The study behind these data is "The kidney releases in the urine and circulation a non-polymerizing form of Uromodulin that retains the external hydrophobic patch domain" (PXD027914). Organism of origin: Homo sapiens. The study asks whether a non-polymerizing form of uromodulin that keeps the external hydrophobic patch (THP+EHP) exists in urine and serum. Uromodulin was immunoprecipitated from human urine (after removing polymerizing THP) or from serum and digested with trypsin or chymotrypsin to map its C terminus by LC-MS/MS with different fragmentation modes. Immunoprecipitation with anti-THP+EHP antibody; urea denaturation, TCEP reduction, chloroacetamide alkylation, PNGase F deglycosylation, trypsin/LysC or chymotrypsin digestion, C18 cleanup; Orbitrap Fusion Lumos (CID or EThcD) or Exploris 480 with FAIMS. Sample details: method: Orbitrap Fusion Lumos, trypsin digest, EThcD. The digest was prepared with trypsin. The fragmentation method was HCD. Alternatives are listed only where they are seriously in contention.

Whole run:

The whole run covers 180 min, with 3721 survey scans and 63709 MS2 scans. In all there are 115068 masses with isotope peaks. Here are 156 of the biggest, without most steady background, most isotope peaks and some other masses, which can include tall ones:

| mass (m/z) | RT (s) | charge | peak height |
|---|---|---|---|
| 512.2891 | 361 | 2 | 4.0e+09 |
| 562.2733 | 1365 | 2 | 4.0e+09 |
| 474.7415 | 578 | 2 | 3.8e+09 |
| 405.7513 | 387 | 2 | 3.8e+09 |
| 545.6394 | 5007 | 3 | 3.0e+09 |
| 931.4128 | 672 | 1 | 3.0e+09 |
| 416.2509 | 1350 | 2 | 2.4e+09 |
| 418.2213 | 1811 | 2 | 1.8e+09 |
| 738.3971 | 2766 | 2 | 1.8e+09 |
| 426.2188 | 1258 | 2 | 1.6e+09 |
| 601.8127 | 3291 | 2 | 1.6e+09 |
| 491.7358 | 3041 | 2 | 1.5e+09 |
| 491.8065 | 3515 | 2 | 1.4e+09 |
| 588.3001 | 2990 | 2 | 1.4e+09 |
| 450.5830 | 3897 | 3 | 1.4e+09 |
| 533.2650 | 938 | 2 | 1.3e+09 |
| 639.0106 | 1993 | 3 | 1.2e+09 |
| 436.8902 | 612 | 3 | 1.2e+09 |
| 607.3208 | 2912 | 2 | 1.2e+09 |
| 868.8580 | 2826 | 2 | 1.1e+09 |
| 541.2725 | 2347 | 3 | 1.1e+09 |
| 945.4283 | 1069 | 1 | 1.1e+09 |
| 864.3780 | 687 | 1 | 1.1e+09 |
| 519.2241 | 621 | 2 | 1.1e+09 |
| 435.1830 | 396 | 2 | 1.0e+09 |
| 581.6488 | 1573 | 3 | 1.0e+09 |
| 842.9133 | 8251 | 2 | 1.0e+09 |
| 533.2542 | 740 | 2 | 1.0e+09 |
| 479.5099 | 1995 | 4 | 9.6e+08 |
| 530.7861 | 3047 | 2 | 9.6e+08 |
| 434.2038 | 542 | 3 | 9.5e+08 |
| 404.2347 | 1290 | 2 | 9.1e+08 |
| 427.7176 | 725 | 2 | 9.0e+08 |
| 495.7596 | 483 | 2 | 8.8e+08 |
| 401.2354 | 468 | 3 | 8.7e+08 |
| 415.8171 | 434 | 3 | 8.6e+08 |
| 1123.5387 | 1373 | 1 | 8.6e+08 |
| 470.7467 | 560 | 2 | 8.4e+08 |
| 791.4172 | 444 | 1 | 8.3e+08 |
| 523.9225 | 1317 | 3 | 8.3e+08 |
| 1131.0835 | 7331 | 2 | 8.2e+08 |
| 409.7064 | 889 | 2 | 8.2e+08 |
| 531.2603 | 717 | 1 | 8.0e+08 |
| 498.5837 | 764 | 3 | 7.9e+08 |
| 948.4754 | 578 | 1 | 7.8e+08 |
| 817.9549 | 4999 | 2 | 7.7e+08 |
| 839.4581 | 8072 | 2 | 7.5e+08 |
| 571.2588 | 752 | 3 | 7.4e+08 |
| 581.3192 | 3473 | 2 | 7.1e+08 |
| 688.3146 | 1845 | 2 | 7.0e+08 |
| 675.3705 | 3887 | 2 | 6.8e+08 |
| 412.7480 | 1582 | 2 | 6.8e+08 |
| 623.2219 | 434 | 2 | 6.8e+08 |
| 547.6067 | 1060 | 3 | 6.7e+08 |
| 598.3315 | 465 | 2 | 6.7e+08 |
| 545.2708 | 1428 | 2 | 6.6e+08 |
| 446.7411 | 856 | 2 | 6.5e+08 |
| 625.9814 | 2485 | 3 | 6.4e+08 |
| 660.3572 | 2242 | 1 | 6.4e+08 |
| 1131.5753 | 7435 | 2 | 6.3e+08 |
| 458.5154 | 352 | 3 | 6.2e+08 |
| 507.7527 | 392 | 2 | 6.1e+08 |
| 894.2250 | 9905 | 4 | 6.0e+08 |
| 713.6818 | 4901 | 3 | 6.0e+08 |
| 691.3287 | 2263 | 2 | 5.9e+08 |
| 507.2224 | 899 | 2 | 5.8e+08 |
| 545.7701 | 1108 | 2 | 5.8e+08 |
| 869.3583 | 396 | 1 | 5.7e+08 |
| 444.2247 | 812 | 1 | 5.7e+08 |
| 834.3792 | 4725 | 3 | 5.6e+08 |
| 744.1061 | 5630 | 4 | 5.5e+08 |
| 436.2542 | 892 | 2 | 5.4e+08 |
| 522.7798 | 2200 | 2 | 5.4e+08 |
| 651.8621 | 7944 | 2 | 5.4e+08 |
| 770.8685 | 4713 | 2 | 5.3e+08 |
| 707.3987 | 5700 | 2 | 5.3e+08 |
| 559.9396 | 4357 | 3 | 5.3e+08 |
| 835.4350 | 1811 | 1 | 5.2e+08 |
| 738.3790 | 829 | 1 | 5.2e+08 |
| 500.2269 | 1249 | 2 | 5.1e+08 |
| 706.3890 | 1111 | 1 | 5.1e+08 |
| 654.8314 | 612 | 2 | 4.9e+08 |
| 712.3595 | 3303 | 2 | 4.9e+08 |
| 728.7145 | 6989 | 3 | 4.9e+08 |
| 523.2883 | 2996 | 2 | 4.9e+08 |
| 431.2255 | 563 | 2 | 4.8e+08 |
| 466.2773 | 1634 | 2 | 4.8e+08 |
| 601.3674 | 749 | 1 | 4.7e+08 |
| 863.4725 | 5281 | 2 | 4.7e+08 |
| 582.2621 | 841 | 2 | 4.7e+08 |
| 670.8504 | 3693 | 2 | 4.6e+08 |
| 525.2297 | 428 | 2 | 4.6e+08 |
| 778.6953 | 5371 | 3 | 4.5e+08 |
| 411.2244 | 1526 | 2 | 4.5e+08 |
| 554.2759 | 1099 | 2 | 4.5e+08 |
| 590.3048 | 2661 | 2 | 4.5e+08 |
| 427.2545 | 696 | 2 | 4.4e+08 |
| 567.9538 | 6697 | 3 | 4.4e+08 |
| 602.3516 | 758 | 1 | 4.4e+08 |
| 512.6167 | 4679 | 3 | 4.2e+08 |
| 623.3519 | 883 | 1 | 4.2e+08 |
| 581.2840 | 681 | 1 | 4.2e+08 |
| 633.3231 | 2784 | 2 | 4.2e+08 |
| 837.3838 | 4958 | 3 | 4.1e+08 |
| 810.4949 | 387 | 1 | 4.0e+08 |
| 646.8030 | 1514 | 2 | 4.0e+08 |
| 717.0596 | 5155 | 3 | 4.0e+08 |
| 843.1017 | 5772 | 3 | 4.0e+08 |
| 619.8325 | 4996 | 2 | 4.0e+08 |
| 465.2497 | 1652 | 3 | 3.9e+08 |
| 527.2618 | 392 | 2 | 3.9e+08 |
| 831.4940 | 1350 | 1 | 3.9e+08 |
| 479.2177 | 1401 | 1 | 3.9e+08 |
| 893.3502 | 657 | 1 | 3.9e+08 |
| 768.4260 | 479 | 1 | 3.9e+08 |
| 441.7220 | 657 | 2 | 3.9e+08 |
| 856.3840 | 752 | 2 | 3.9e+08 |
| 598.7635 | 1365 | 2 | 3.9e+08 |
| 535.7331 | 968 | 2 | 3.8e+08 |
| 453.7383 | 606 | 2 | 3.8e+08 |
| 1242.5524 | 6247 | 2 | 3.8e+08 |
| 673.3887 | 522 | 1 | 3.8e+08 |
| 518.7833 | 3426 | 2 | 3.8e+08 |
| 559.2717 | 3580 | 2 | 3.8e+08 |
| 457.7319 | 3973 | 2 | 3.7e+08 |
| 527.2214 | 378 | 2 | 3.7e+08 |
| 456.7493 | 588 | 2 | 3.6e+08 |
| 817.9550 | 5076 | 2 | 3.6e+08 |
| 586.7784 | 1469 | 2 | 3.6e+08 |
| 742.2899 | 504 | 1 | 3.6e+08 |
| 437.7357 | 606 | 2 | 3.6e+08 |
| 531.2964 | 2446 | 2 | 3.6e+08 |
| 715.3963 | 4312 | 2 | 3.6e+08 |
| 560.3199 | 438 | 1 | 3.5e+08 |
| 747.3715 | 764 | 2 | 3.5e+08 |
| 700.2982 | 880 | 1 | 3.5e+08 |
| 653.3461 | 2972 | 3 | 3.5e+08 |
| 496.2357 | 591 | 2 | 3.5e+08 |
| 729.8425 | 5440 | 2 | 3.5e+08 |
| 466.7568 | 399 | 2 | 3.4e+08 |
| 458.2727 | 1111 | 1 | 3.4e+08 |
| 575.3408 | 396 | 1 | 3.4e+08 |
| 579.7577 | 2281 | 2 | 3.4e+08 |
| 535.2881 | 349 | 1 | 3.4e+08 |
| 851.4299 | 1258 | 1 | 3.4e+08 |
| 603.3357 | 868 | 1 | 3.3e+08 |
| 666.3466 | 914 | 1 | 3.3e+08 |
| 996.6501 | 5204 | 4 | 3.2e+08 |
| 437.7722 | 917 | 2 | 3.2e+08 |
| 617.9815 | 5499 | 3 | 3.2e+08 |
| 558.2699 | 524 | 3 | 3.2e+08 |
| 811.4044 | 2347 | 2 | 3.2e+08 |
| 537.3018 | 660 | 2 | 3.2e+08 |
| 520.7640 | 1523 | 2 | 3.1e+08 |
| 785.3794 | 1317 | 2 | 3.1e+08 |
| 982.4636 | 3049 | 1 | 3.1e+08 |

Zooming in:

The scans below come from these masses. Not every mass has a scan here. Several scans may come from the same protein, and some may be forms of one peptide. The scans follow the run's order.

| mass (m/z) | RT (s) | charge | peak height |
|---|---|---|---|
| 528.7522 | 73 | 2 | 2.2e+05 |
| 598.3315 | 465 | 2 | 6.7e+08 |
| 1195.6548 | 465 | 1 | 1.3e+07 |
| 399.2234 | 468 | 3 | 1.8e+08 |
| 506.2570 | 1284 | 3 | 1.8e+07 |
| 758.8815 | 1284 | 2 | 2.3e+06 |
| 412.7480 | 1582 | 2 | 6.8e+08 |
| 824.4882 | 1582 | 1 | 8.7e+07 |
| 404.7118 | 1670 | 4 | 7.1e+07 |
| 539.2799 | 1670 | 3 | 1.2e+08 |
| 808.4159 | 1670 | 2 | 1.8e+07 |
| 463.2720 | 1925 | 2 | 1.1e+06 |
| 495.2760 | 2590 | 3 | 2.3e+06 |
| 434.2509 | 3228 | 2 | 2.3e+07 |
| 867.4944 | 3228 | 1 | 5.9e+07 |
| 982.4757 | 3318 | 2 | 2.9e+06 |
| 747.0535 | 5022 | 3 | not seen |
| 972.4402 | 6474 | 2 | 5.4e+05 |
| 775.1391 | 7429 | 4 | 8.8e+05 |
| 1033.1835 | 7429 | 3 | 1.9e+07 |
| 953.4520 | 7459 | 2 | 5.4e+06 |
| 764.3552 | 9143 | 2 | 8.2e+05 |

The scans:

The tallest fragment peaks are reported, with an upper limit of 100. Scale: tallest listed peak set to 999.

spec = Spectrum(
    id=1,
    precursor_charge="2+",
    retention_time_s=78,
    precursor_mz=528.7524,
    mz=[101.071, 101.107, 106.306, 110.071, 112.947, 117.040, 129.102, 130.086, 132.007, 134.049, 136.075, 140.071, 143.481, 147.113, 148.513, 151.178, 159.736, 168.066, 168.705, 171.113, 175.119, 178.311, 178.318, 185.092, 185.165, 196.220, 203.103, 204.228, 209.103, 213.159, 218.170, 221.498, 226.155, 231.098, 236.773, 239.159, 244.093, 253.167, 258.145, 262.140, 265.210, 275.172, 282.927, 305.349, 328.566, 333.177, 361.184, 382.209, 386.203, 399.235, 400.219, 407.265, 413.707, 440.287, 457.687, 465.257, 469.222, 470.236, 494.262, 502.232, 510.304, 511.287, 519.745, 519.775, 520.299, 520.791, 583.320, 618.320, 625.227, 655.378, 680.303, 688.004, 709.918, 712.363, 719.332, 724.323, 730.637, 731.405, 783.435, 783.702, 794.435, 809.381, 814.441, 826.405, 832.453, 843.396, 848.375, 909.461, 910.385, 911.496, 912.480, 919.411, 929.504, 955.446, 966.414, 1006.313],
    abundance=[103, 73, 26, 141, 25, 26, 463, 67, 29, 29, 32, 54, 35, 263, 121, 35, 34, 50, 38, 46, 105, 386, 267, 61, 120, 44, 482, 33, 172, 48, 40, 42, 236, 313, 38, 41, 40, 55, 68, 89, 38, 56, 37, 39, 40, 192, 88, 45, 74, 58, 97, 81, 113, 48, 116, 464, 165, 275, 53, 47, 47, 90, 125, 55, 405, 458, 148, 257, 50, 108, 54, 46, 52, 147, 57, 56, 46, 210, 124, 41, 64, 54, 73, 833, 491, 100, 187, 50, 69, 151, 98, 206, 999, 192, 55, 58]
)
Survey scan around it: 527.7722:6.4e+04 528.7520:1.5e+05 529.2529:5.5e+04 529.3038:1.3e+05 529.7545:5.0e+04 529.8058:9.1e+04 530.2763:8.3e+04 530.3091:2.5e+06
Marked peaks: 826.405 is y7; 203.103 is a2; 129.102 is y1-H2O; 231.098 is b2; 470.236 is y4; 147.113 is y1; 955.446 is y8; 333.177 is y3; 469.222 is y8-H2O++; 583.320 is y5; 712.363 is y6; 110.071 is imm H; 519.745 is p-H2O++; 413.707 is y7++; 101.107 is imm K; 910.385 is b8; 258.145 is y2-H2O; 130.086 is y1-NH3; 724.323 is b6; 809.381 is y7-NH3
Top hit: TENELHGEK
Confidence in the match: 99%
Source protein: Angiotensin-converting enzyme (ACE, P12821)

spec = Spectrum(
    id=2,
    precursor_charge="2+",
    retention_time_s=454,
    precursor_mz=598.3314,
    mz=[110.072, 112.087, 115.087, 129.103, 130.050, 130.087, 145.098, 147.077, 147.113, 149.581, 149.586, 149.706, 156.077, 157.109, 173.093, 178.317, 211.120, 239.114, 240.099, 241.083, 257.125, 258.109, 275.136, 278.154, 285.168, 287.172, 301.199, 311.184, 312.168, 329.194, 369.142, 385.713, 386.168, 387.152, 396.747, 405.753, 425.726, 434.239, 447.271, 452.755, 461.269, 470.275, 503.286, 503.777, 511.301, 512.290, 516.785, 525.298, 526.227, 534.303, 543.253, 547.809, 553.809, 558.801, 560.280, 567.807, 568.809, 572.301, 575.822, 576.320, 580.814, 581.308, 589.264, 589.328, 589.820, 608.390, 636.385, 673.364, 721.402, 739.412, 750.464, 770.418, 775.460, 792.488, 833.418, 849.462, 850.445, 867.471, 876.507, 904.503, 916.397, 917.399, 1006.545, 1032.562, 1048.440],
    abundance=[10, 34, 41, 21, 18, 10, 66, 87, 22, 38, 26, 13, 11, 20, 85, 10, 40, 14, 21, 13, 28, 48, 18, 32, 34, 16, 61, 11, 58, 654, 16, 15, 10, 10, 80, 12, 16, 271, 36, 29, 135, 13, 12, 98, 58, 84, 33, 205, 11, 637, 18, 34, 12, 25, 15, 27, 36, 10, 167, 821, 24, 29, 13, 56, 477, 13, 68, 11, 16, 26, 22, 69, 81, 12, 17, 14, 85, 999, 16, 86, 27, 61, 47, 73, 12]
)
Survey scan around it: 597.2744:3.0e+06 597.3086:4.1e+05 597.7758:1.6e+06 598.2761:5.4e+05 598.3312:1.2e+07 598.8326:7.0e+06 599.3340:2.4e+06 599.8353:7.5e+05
Marked peaks: 867.471 is y7; 329.194 is b3; 589.820 is p-NH3++; 434.239 is y7++; 525.298 is b9++; 461.269 is b8++; 503.777 is y8-NH3++; 147.077 is y1; 904.503 is b8-NH3; 173.093 is b2; 850.445 is y7-NH3; 512.290 is y8++; 775.460 is b7-NH3; 396.747 is b7++; 1032.562 is b9-NH3; 770.418 is y6; 636.385 is b6; 145.098 is a2; 301.199 is a3; 312.168 is b3-NH3; 589.328 is p-H2O++; 258.109 is y2-NH3; 1006.545 is y8-NH3; 112.087 is imm R-NH3; 547.809 is y9++; 516.785 is b9-NH3++; 452.755 is b8-NH3++; 257.125 is y2-H2O; 275.136 is y2; 543.253 is y4-NH3; 130.050 is y1-NH3; 425.726 is y7-NH3++; 721.402 is int. PPLREQ; 560.280 is y4; 385.713 is y6++; 849.462 is y7-H2O; 608.390 is a6; 503.286 is y8-H2O++; 792.488 is b7; 673.364 is y5; 311.184 is b3-H2O; 386.168 is y3-H2O; 387.152 is y3-NH3
Top hit: TARPPLREQQ
Confidence in the match: 99%

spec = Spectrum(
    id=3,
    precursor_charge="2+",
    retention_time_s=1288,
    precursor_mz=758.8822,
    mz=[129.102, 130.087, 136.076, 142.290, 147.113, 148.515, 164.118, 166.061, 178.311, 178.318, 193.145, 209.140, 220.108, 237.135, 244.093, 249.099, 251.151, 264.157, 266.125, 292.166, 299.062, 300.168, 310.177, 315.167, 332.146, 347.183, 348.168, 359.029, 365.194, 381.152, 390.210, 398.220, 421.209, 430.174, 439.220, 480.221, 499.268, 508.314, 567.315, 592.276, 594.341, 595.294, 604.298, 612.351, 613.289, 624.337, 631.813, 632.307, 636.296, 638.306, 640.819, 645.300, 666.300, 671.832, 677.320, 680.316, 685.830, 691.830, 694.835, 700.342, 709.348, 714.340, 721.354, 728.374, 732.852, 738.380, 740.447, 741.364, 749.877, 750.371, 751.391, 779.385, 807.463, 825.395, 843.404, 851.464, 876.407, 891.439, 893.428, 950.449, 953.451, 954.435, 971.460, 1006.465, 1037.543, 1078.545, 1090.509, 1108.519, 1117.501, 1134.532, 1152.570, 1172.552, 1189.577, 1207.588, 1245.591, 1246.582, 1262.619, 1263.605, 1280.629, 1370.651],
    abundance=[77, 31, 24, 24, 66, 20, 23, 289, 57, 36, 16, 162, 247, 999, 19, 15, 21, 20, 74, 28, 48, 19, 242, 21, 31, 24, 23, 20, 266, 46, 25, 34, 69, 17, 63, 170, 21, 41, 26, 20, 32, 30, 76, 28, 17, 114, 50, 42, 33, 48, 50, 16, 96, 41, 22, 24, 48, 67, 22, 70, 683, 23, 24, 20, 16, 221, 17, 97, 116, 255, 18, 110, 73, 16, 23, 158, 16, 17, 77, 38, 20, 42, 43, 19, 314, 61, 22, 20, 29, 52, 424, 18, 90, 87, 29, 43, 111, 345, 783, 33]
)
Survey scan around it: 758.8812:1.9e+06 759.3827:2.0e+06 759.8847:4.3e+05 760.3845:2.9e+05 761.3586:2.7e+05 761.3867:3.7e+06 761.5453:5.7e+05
Marked peaks: 237.135 is b2; 1280.629 is y10; 709.348 is y11++; 1152.570 is y9; 1263.605 is y10-NH3; 1037.543 is y8; 365.194 is b3; 750.371 is p-NH3++; 310.177 is y2; 738.380 is y6; 480.221 is b4; 209.140 is a2; 851.464 is y7; 749.877 is p-H2O++; 624.337 is y5; 1262.619 is y10-H2O; 779.385 is b6; 666.300 is b5; 1189.577 is b10-H2O; 1207.588 is b10; 129.102 is y1-H2O; 893.428 is b7; 604.298 is b10++; 266.125 is int. HQ; 700.342 is y11-H2O++; 421.209 is y3-H2O; 147.113 is y1; 439.220 is y3; 1078.545 is b9; 640.819 is y10++; 631.813 is y10-H2O++; 638.306 is a5; 685.830 is b11++; 381.152 is int. HQD; 632.307 is y10-NH3++; 950.449 is b8; 1370.651 is b11; 130.087 is y1-NH3; 595.294 is b10-H2O++; 292.166 is y2-H2O; 567.315 is y4; 347.183 is b3-H2O; 136.076 is imm Y; 721.354 is y6-NH3; 348.168 is b3-NH3; 677.320 is b11-NH3++; 315.167 is int. GKE; 244.093 is int. QD; 300.168 is int. NGK; 751.391 is a6; 430.174 is int. QDW; 876.407 is b7-NH3
Top hit: VHQDWLNGKEYK
Confidence in the match: 99%
Source protein: Immunoglobulin heavy constant gamma 2 (IGHG2, P01859)

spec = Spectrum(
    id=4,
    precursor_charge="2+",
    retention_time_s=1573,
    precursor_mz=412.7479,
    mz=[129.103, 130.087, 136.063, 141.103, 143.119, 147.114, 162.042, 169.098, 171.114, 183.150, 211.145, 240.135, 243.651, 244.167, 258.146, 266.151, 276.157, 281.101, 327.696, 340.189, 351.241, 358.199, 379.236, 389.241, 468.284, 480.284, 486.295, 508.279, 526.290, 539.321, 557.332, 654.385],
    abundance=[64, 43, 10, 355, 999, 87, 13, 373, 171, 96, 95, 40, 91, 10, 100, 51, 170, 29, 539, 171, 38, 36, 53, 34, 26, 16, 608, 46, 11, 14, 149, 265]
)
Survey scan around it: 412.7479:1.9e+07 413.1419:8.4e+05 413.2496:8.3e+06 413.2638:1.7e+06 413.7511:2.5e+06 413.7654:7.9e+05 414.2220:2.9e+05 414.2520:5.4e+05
Marked peaks: 143.119 is a2; 486.295 is y4; 327.696 is y6++; 169.098 is int. PA; 141.103 is int. PA-CO; 654.385 is y6; 171.114 is b2; 340.189 is int. PIE; 276.157 is y2; 557.332 is y5; 258.146 is y2-H2O; 183.150 is int. LP-CO; 211.145 is int. LP; 243.651 is y4++; 147.114 is y1; 129.103 is y1-H2O; 379.236 is int. LPAP; 266.151 is int. PAP; 508.279 is int. PAPIE; 130.087 is y1-NH3; 389.241 is y3; 468.284 is y4-H2O; 539.321 is y5-H2O
Top hit: GLPAPIEK
Confidence in the match: 99%
Source protein: Immunoglobulin heavy constant gamma 2 (IGHG2, P01859) (or a close relative)

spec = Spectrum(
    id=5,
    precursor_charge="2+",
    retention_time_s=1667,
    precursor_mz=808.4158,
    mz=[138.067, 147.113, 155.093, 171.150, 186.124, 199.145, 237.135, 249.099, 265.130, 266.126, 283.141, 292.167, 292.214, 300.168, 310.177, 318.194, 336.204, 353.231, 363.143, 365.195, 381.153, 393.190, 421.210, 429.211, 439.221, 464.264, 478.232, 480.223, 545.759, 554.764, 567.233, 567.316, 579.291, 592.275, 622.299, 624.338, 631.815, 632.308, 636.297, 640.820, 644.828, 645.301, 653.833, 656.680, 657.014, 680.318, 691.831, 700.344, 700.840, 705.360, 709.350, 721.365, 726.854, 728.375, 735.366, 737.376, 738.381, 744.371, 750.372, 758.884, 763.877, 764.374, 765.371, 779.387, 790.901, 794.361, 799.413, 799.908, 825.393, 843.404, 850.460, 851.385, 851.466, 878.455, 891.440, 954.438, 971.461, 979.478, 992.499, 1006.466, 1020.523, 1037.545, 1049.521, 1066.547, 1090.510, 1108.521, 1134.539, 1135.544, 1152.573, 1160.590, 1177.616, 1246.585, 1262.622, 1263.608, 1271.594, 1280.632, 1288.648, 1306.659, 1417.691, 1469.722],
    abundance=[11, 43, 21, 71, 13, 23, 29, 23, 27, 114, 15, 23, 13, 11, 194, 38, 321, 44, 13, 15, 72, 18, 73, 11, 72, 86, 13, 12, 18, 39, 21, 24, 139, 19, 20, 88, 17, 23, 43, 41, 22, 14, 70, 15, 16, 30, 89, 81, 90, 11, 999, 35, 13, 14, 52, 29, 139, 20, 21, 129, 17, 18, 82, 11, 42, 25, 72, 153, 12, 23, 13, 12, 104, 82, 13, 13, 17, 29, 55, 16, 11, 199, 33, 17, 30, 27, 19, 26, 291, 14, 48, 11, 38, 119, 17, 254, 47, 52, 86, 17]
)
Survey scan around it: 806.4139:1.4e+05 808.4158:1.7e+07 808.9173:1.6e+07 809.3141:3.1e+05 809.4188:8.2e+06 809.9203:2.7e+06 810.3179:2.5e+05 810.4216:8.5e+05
Against scan 3, this peptide measures about 99.07 Da heavier. Recurring here: scan 3's y5, y6, y7, y8, y9, y10, y10++ and y11++. Moved by the same mass: scan 3's b2 to 336.204 (b3 here), b3 to 464.264 (b4 here), b4 to 579.291 (b5 here), b5 to 765.371 (b6 here), b6 to 878.455 (b7 here).
Marked peaks: 709.350 is y11++; 336.204 is b3; 1152.573 is y9; 1280.632 is y10; 1037.545 is y8; 310.177 is y2; 799.908 is p-NH3++; 579.291 is b5; 738.381 is y6; 758.884 is y12++; 1263.608 is y10-NH3; 266.126 is int. HQ; 851.466 is y7; 700.840 is y11-NH3++; 624.338 is y5; 464.264 is b4; 1417.691 is y11; 765.371 is b6; 878.455 is b7; 700.344 is y11-H2O++; 421.210 is y3-H2O; 439.221 is y3; 381.153 is int. HQD; 799.413 is p-H2O++; 171.150 is a2; 653.833 is b11++; 992.499 is b8; 1306.659 is b11; 735.366 is b12++; 1177.616 is b10; 1288.648 is b11-H2O; 147.113 is y1; 640.820 is y10++; 1262.622 is y10-H2O; 318.194 is b3-H2O; 1049.521 is b9; 737.376 is a6; 237.135 is int. VH; 1135.544 is y9-NH3; 567.316 is y4; 632.308 is y10-NH3++; 292.167 is y2-H2O; 199.145 is b2; 644.828 is b11-H2O++; 750.372 is y12-NH3++; 567.233 is int. HQDW; 1469.722 is b12; 631.815 is y10-H2O++; 365.195 is int. VHQ; 1160.590 is b10-NH3; 850.460 is a7; 726.854 is b12-NH3++; 478.232 is int. GKEY; 186.124 is int. GK; 480.223 is int. VHQD; 1020.523 is y8-NH3; 429.211 is int. NGKE; 300.168 is int. NGK
Top hit: VVHQDWLNGKEYK
Confidence in the match: 99%
Source protein: Immunoglobulin heavy constant gamma 2 (IGHG2, P01859)

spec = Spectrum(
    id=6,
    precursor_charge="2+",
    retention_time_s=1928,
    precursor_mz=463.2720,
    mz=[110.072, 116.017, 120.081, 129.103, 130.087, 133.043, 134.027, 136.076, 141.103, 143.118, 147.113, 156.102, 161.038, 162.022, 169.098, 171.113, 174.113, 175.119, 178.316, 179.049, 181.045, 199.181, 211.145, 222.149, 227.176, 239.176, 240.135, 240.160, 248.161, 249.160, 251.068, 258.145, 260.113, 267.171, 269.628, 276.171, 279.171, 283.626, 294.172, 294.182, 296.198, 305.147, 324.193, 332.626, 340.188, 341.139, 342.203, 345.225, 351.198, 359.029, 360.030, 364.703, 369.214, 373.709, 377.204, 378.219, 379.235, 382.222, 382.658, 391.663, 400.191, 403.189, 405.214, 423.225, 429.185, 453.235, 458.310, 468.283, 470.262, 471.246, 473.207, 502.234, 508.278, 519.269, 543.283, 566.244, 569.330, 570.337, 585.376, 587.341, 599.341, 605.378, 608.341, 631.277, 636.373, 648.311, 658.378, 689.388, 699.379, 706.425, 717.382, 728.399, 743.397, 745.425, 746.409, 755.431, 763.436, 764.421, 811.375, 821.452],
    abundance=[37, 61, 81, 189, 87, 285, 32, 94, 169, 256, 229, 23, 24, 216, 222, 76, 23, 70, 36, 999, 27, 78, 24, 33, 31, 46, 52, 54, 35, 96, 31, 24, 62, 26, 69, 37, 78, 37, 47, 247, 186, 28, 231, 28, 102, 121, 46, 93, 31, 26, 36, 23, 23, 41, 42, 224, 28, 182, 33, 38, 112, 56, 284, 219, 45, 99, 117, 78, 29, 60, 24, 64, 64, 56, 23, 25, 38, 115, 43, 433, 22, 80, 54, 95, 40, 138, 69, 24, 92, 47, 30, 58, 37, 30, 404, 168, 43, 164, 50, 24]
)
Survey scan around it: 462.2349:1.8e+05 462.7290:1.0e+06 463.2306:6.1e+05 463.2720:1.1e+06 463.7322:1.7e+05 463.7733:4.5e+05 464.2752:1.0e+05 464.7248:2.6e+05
Against scan 4, this peptide measures about 101.05 Da heavier. Recurring here: scan 4's b2. Shifted by that mass, divided by the ion's charge: that scan's y1 to 248.161 (y2 here), y2 to 377.204 (y3 here), y4 to 587.341 (y5 here), y4++ to 294.172 (y5++ here), y5 to 658.378 (y6 here).
Marked peaks: 587.341 is y5; 143.118 is a2; 378.219 is y7++; 755.431 is y7; 171.113 is b2; 658.378 is y6; 294.172 is y5++; 377.204 is y3; 569.330 is y5-H2O; 248.161 is y2; 369.214 is y7-H2O++
Top hit: GLPAPIEKT
Confidence in the match: 60%
Alternatives: another sequence or form [40%]
Source protein: Immunoglobulin heavy constant gamma 2 (IGHG2, P01859), if the peptide is right

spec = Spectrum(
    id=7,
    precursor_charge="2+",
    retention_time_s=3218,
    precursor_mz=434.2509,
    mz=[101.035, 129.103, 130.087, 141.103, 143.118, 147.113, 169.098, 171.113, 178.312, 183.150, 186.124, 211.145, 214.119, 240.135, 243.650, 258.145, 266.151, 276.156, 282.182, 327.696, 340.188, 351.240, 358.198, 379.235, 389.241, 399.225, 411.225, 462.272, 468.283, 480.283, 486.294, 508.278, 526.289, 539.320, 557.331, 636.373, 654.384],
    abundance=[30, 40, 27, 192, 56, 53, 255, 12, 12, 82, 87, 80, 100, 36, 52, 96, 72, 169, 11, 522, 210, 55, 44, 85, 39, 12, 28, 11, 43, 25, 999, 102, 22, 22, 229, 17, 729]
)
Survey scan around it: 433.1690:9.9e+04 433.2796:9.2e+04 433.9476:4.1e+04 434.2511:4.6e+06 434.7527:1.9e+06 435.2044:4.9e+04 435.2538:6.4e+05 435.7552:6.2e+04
Compared with scan 4, this peptide measures about 43.01 Da heavier. Shared peaks include scan 4's y1, y2, y3, y4, y4++, y5, y6 and y6++. Moved by the same mass: that scan's b2 to 214.119.
Marked peaks: 486.294 is y4; 654.384 is y6; 327.696 is y6++; 169.098 is int. PA; 557.331 is y5; 340.188 is int. PIE; 141.103 is int. PA-CO; 276.156 is y2; 508.278 is int. PAPIE; 214.119 is b2; 258.145 is y2-H2O; 186.124 is a2; 379.235 is int. LPAP; 183.150 is int. LP-CO; 211.145 is int. LP; 266.151 is int. PAP; 147.113 is y1; 243.650 is y4++; 468.283 is y4-H2O; 129.103 is y1-H2O; 389.241 is y3; 101.035 is b1; 411.225 is int. APIE; 130.087 is y1-NH3; 539.320 is y5-H2O; 636.373 is y6-H2O; 282.182 is int. LPA
Top hit: [Carbamyl]-GLPAPIEK
Confidence in the match: 85%
Alternatives: another sequence or form [15%]
Source protein: Immunoglobulin heavy constant gamma 2 (IGHG2, P01859) (or a close relative)

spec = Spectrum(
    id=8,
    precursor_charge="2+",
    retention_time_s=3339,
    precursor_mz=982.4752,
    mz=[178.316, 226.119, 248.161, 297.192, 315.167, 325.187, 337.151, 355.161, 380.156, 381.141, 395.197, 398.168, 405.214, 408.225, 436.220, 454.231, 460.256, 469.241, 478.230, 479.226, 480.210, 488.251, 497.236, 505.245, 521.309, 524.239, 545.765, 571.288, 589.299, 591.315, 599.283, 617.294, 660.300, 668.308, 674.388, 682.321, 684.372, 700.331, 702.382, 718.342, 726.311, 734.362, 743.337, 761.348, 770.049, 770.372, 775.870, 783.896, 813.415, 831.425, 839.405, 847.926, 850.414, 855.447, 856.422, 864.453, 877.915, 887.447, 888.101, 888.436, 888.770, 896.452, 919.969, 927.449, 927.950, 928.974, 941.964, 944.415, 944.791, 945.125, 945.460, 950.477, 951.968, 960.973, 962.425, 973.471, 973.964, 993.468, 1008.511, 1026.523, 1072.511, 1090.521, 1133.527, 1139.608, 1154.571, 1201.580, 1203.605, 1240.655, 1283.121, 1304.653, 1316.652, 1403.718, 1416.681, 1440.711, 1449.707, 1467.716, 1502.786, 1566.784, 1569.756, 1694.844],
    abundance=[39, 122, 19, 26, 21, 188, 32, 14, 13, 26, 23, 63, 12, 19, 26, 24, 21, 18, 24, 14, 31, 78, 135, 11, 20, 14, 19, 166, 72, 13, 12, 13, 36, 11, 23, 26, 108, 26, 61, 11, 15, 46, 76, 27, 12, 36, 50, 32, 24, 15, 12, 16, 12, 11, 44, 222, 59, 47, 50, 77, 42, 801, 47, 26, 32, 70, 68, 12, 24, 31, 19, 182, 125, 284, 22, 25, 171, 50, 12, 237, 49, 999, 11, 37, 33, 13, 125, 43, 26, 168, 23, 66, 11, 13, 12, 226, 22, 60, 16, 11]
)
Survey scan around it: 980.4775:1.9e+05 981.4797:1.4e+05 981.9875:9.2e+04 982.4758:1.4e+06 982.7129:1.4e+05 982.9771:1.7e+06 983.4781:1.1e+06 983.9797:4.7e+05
Marked peaks: 1090.521 is y9; 896.452 is y15++; 1026.523 is y9-CH4SO; 1467.716 is y12; 864.453 is y15-CH4SO++; 325.187 is int. PQV; 950.477 is p-CH4SO++; 973.964 is p-NH3++; 1304.653 is y11; 497.236 is b4; 1203.605 is y10; 226.119 is int. PQ; 488.251 is int. PQVY; 743.337 is b6-H2O; 589.299 is int. PQVYT; 1403.718 is y12-CH4SO; 398.168 is b3; 702.382 is int. PQVYTL; 1566.784 is y13; 993.468 is y8; 1072.511 is y9-H2O; 887.447 is y15-H2O++; 734.362 is y12++; 856.422 is b7-H2O; 1240.655 is y11-CH4SO; 1139.608 is y10-CH4SO; 660.300 is b5; 783.896 is y13++; 480.210 is b4-NH3; 761.348 is b6; 381.141 is b3-NH3; 973.471 is p-H2O++; 395.197 is y3; 1502.786 is y13-CH4SO; 248.161 is y2; 545.765 is y9++; 469.241 is a4; 847.926 is y14++; 1569.756 is b13; 479.226 is b4-H2O; 524.239 is y4; 380.156 is b3-H2O; 1440.711 is b12; 839.405 is y14-NH3++; 599.283 is int. PSREE; 1449.707 is y12-H2O; 1694.844 is y14
Top hit: [Carbamyl]-EPQVYTLPPSREEM[Oxidation]TK
Confidence in the match: 85%
Alternatives: another sequence or form [15%]
Source protein: Immunoglobulin heavy constant gamma 2 (IGHG2, P01859) (or a close relative)

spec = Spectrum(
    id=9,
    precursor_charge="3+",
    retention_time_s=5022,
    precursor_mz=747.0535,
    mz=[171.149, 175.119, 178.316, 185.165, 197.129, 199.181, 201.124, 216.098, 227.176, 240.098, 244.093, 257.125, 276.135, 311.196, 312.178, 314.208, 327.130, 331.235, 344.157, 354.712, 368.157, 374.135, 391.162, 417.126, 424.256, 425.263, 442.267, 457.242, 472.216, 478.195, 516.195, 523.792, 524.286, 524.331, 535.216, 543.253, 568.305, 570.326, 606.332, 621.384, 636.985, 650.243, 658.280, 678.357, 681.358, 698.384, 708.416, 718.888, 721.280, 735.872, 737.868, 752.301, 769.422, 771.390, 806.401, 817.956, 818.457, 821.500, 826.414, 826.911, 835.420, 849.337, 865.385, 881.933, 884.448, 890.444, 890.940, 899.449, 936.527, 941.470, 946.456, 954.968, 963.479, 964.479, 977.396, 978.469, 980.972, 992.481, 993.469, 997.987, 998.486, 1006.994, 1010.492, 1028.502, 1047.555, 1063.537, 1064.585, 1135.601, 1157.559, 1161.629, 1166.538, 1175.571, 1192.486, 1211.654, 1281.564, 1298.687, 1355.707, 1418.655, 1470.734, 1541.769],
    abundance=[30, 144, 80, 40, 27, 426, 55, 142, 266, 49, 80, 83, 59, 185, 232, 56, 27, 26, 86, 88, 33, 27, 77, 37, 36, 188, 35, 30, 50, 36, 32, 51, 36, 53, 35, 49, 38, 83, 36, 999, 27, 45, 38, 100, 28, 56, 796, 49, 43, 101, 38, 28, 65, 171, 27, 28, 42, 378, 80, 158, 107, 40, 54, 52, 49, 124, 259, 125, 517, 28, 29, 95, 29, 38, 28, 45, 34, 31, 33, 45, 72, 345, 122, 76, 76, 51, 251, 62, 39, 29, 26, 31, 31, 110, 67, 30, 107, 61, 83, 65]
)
Marked peaks: 621.384 is y5; 708.416 is y6; 936.527 is y8; 199.181 is a2; 821.500 is y7; 1006.994 is y18++; 227.176 is b2; 890.940 is y16-NH3++; 1064.585 is y9; 312.178 is y2; 425.263 is y3; 311.196 is y5++; 771.390 is y14++; 826.911 is y15-NH3++; 175.119 is y1; 216.098 is int. SQ; 899.449 is y16++; 890.444 is y16-H2O++; 1010.492 is b10-H2O; 1211.654 is y10; 835.420 is y15++; 1355.707 is y12; 735.872 is y13++; 678.357 is y12++; 954.968 is y17-NH3++; 354.712 is y6++; 344.157 is int. SQQ; 1470.734 is y13; 570.326 is b5; 257.125 is int. QQ; 244.093 is int. QD; 826.414 is y15-H2O++; 391.162 is int. FQD; 1047.555 is y9-NH3; 1028.502 is b10; 998.486 is y18-NH3++; 1541.769 is y14; 769.422 is b7; 1418.655 is b13; 276.135 is int. FQ; 698.384 is b6; 314.208 is b3; 201.124 is int. LS; 524.331 is y4; 1063.537 is y19++; 523.792 is y9-H2O++; 472.216 is int. SQQQ; 884.448 is b8; 997.987 is y18-H2O++; 1157.559 is b11-H2O; 478.195 is int. SFQD; 606.332 is y10++; 424.256 is b4-H2O; 524.286 is y9-NH3++; 442.267 is b4; 1175.571 is b11; 457.242 is int. LSQQ; 1298.687 is y11; 963.479 is y17++; 941.470 is b9; 681.358 is b6-NH3; 197.129 is int. PV
Top hit: LLSQQQADGSFQDLSPVIHR
Confidence in the match: 99%
Source protein: Complement C4-B (C4B, P0C0L5)

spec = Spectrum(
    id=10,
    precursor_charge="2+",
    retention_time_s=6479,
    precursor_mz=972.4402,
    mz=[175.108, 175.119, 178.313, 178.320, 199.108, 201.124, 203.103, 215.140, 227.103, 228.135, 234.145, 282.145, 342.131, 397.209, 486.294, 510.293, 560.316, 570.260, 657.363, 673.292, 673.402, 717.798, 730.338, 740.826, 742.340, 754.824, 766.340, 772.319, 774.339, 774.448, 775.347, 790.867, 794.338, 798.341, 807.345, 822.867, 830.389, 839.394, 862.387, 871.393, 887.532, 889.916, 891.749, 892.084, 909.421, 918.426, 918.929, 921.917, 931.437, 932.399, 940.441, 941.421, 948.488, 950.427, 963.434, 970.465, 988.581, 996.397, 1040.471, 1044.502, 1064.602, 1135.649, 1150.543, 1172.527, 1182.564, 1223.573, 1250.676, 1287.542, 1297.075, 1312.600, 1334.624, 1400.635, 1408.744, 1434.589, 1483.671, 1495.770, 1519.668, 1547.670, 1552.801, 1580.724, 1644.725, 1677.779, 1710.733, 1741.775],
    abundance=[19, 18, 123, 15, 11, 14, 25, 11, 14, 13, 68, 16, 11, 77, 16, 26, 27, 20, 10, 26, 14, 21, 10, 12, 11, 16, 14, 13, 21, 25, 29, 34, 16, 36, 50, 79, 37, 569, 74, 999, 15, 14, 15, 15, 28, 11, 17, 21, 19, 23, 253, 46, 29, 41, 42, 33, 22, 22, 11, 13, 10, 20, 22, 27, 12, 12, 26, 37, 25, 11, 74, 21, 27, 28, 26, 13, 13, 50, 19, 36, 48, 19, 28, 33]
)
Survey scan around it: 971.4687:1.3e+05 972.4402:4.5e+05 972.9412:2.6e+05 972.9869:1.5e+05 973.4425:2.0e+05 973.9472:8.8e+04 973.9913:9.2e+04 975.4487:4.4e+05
Marked peaks: 871.393 is y15++; 839.394 is y15-CH4SO++; 940.441 is p-CH4SO++; 822.867 is y14++; 397.209 is b4; 862.387 is y15-H2O++; 234.145 is y2; 1547.670 is b14; 1644.725 is y14; 963.434 is p-H2O++; 1580.724 is y14-CH4SO; 790.867 is y14-CH4SO++; 1741.775 is y15; 948.488 is y8; 1434.589 is b13; 1710.733 is b15; 1483.671 is y13-CH4SO; 510.293 is y4; 203.103 is b2; 932.399 is b9-CH4SO; 996.397 is b9; 1150.543 is y10; 921.917 is y16++; 1400.635 is y12; 774.339 is y13++; 175.108 is a2; 1677.779 is y15-CH4SO; 282.145 is b3-H2O; 794.338 is b7; 889.916 is y16-CH4SO++; 766.340 is a7; 1519.668 is a14; 742.340 is y13-CH4SO++; 199.108 is int. TP; 657.363 is y5; 730.338 is b7-CH4SO
Top hit: TTPPM[Oxidation]LDSDGSFFLYSK, carrying a sodium ion in place of a proton (+21.982 Da) at an undetermined site
Confidence in the match: 90%
Source protein: Immunoglobulin heavy constant gamma 2 (IGHG2, P01859) (or a close relative)

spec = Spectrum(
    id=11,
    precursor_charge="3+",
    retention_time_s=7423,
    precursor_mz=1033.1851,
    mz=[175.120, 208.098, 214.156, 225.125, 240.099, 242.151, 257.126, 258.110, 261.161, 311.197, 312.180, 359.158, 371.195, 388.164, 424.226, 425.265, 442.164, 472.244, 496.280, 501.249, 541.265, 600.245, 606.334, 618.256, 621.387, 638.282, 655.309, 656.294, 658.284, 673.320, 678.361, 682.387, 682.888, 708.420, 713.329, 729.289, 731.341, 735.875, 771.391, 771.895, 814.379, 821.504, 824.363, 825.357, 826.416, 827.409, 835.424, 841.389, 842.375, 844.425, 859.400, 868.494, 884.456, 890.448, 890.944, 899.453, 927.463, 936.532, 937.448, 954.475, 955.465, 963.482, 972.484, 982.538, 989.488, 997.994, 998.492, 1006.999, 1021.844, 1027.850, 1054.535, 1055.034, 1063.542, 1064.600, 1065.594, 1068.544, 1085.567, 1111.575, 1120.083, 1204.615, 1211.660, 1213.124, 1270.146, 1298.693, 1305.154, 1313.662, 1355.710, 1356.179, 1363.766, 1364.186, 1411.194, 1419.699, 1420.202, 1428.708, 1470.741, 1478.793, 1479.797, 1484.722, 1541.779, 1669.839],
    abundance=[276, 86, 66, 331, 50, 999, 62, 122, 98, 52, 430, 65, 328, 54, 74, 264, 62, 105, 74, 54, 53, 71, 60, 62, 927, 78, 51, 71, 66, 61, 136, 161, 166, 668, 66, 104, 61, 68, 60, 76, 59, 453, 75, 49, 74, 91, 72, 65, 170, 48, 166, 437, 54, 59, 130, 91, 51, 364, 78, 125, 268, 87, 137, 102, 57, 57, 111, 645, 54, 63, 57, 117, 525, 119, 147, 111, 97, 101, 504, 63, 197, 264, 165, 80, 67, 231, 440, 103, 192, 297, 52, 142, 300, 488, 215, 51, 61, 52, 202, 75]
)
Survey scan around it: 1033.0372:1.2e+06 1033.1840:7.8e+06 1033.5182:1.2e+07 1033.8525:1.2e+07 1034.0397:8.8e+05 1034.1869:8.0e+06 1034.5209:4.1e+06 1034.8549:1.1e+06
Relative to scan 9, this peptide measures about 858.39 Da heavier. Shared peaks include that scan's y13++, y14, y14++, y15++, y16++, y17++, y18++ and y19++. Shifted by that mass: that scan's b2 to 1085.567 (b9 here), b5 to 1428.708 (b12 here).
Marked peaks: 242.151 is b2; 621.387 is y5; 708.420 is y6; 1006.999 is y18++; 1063.542 is y19++; 1120.083 is y20++; 1428.708 is b12; 821.504 is y7; 1355.710 is y12; 312.180 is y2; 936.532 is y8; 225.125 is b2-NH3; 371.195 is b3; 1420.202 is y25-NH3++; 1364.186 is y24++; 175.120 is y1; 955.465 is b8-NH3; 425.265 is y3; 1213.124 is y21++; 1313.662 is y23++; 1470.741 is y13; 1541.779 is y14; 1211.660 is y10; 842.375 is b7-NH3; 859.400 is b7; 1270.146 is y22++; 1419.699 is y25-H2O++; 972.484 is b8; 678.361 is y12++; 890.944 is y16-NH3++; 954.475 is b8-H2O; 258.110 is int. QE; 1064.600 is y9; 1055.034 is y19-NH3++; 998.492 is y18-NH3++; 1068.544 is b9-NH3; 472.244 is b4; 1111.575 is y20-NH3++; 1085.567 is b9; 899.453 is y16++; 963.482 is y17++; 1298.693 is y11; 771.895 is y14++ isotope; 1669.839 is y15; 826.416 is y15-H2O++; 835.424 is y15++; 656.294 is b6-NH3; 735.875 is y13++; 1305.154 is y23-NH3++; 214.156 is a2; 359.158 is int. QET; 841.389 is b7-H2O; 1204.615 is y21-NH3++; 257.126 is int. QQ; 673.320 is b6; 606.334 is y10++; 771.391 is y14++; 890.448 is y16-H2O++; 997.994 is y18-H2O++; 1054.535 is y19-H2O++; 501.249 is int. SNWL; 388.164 is int. SNW; 541.265 is b5-H2O; 311.197 is y5++; 655.309 is b6-H2O; 240.099 is int. QE-H2O
Top hit: LQETSNWLLSQQQADGSFQDLSPVIHR
Confidence in the match: 99%
Source protein: Complement C4-B (C4B, P0C0L5)

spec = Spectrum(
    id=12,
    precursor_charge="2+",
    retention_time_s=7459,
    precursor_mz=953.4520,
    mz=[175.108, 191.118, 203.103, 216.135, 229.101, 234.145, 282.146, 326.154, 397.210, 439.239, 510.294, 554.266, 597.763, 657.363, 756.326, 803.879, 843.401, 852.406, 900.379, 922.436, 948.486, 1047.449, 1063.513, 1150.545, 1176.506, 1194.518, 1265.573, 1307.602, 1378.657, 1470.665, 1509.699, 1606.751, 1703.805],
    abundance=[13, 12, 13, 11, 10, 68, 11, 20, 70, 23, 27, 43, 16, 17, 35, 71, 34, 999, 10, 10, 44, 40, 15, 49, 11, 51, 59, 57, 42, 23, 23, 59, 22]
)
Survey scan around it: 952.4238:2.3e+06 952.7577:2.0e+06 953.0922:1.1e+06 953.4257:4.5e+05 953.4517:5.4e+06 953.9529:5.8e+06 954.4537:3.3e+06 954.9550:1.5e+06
Relative to scan 10, the neutral mass is about 37.98 Da lighter. Shared peaks include that scan's b2, b4, y2, y4, y5, y8 and y10. Shifted by that mass, divided by the ion's charge: that scan's b14 to 1509.699, y14 to 1606.751, y14++ to 803.879, y15 to 1703.805, y15++ to 852.406.
Marked peaks: 852.406 is y15++; 803.879 is y14++; 397.210 is b4; 234.145 is y2; 1265.573 is y11; 1606.751 is y14; 1150.545 is y10; 948.486 is y8; 554.266 is int. PPMLD; 1378.657 is y12; 843.401 is b8; 510.294 is y4; 439.239 is int. PPML; 1509.699 is b14; 1703.805 is y15; 326.154 is int. PPM; 657.363 is y5; 1063.513 is y9; 175.108 is a2; 203.103 is b2; 216.135 is y2-H2O; 282.146 is b3-H2O; 229.101 is int. PM
Top hit: TTPPMLDSDGSFFLYSK
Confidence in the match: 99%
Source protein: Immunoglobulin heavy constant gamma 2 (IGHG2, P01859) (or a close relative)

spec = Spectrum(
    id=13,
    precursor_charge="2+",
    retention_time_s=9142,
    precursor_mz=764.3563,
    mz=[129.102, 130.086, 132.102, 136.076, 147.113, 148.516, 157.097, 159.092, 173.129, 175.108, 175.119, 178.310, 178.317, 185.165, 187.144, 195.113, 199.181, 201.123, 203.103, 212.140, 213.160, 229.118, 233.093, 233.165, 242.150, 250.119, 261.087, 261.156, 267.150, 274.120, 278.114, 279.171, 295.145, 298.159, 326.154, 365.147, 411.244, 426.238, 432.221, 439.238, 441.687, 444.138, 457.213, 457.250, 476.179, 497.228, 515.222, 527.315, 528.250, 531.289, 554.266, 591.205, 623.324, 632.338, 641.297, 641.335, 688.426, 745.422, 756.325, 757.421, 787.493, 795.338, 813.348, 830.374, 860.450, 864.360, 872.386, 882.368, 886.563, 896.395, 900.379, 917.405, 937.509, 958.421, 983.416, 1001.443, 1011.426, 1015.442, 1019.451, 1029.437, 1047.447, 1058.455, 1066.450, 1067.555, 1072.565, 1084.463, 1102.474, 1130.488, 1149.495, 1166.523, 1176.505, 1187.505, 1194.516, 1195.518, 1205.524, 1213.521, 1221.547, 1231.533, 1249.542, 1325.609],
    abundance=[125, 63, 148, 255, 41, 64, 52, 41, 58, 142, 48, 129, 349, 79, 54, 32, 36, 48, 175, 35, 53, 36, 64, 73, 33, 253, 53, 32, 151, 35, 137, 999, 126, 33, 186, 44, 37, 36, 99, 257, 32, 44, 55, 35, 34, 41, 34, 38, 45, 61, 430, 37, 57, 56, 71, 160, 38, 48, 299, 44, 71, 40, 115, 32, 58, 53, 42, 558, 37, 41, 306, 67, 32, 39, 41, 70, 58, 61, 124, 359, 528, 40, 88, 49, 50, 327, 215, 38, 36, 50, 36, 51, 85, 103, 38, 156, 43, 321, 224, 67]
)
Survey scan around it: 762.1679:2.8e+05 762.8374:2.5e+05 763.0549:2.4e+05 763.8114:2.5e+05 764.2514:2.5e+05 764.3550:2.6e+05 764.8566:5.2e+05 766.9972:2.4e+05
Against scan 12, the neutral mass is about 378.19 Da lighter. Shared peaks include that scan's b2. Moved by the same mass: scan 12's y4 to 132.102 (y1 here), y5 to 279.171 (y2 here), y15 to 1325.609 (y12 here).
Marked peaks: 279.171 is y2; 554.266 is int. PPMLD; 1084.463 is b11-H2O; 1231.533 is b12-H2O; 439.238 is int. PPML; 1249.542 is b12; 1102.474 is b11; 326.154 is int. PPM; 203.103 is b2; 641.335 is b6; 132.102 is y1; 175.108 is a2; 641.297 is int. PPMLDS; 1325.609 is y12; 1015.442 is b10; 623.324 is b6-H2O; 457.213 is int. PMLD; 528.250 is b5; 1221.547 is a12; 958.421 is b9; 426.238 is y3
Top hit: TTPPMLDSDGSFFL
Confidence in the match: 99%
Source protein: Immunoglobulin heavy constant gamma 2 (IGHG2, P01859) (or a close relative)

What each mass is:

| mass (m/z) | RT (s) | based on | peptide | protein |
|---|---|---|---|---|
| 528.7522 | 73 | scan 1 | TENELHGEK | ACE |
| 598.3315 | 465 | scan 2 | TARPPLREQQ | - |
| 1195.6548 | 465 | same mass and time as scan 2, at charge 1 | TARPPLREQQ | - |
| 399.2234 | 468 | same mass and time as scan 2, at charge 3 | TARPPLREQQ | - |
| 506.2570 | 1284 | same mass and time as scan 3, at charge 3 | VHQDWLNGKEYK | IGHG2 |
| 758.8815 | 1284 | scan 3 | VHQDWLNGKEYK | IGHG2 |
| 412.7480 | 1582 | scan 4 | GLPAPIEK | IGHG2 (or a close relative) |
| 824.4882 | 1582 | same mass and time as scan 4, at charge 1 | GLPAPIEK | IGHG2 (or a close relative) |
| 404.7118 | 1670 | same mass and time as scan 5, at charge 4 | VVHQDWLNGKEYK | IGHG2 |
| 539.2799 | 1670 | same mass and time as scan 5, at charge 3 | VVHQDWLNGKEYK | IGHG2 |
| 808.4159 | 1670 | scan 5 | VVHQDWLNGKEYK | IGHG2 |
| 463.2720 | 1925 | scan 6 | GLPAPIEKT (uncertain) | IGHG2, if the peptide is right |
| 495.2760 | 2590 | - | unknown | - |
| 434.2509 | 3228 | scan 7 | [Carbamyl]-GLPAPIEK | IGHG2 (or a close relative) |
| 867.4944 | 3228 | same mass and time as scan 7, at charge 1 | [Carbamyl]-GLPAPIEK | IGHG2 (or a close relative) |
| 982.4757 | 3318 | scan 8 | [Carbamyl]-EPQVYTLPPSREEM[Oxidation]TK | IGHG2 (or a close relative) |
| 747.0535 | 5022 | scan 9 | LLSQQQADGSFQDLSPVIHR | C4B |
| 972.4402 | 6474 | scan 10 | TTPPM[Oxidation]LDSDGSFFLYSK with a sodium ion in place of a proton (+21.982 Da); the site is not settled | IGHG2 (or a close relative) |
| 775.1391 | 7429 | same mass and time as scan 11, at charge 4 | LQETSNWLLSQQQADGSFQDLSPVIHR | C4B |
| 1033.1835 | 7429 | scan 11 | LQETSNWLLSQQQADGSFQDLSPVIHR | C4B |
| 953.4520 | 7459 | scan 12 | TTPPMLDSDGSFFLYSK | IGHG2 (or a close relative) |
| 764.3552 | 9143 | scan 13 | TTPPMLDSDGSFFL | IGHG2 (or a close relative) |

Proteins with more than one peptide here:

- Scans 3, 4, 5, 7, 8, 10, 12 and 13: 6 peptides of Immunoglobulin heavy constant gamma 2 (IGHG2, P01859). These scans cover residues 187-199, 206-213, 224-239 and 272-288 of its 395 residues. 4 of the peptides could also come from a close relative. Scan 6 may belong here too.
- Scans 9 and 11: 2 peptides of Complement C4-B (C4B, P0C0L5). These scans cover residues 1100-1126 of its 1744 residues.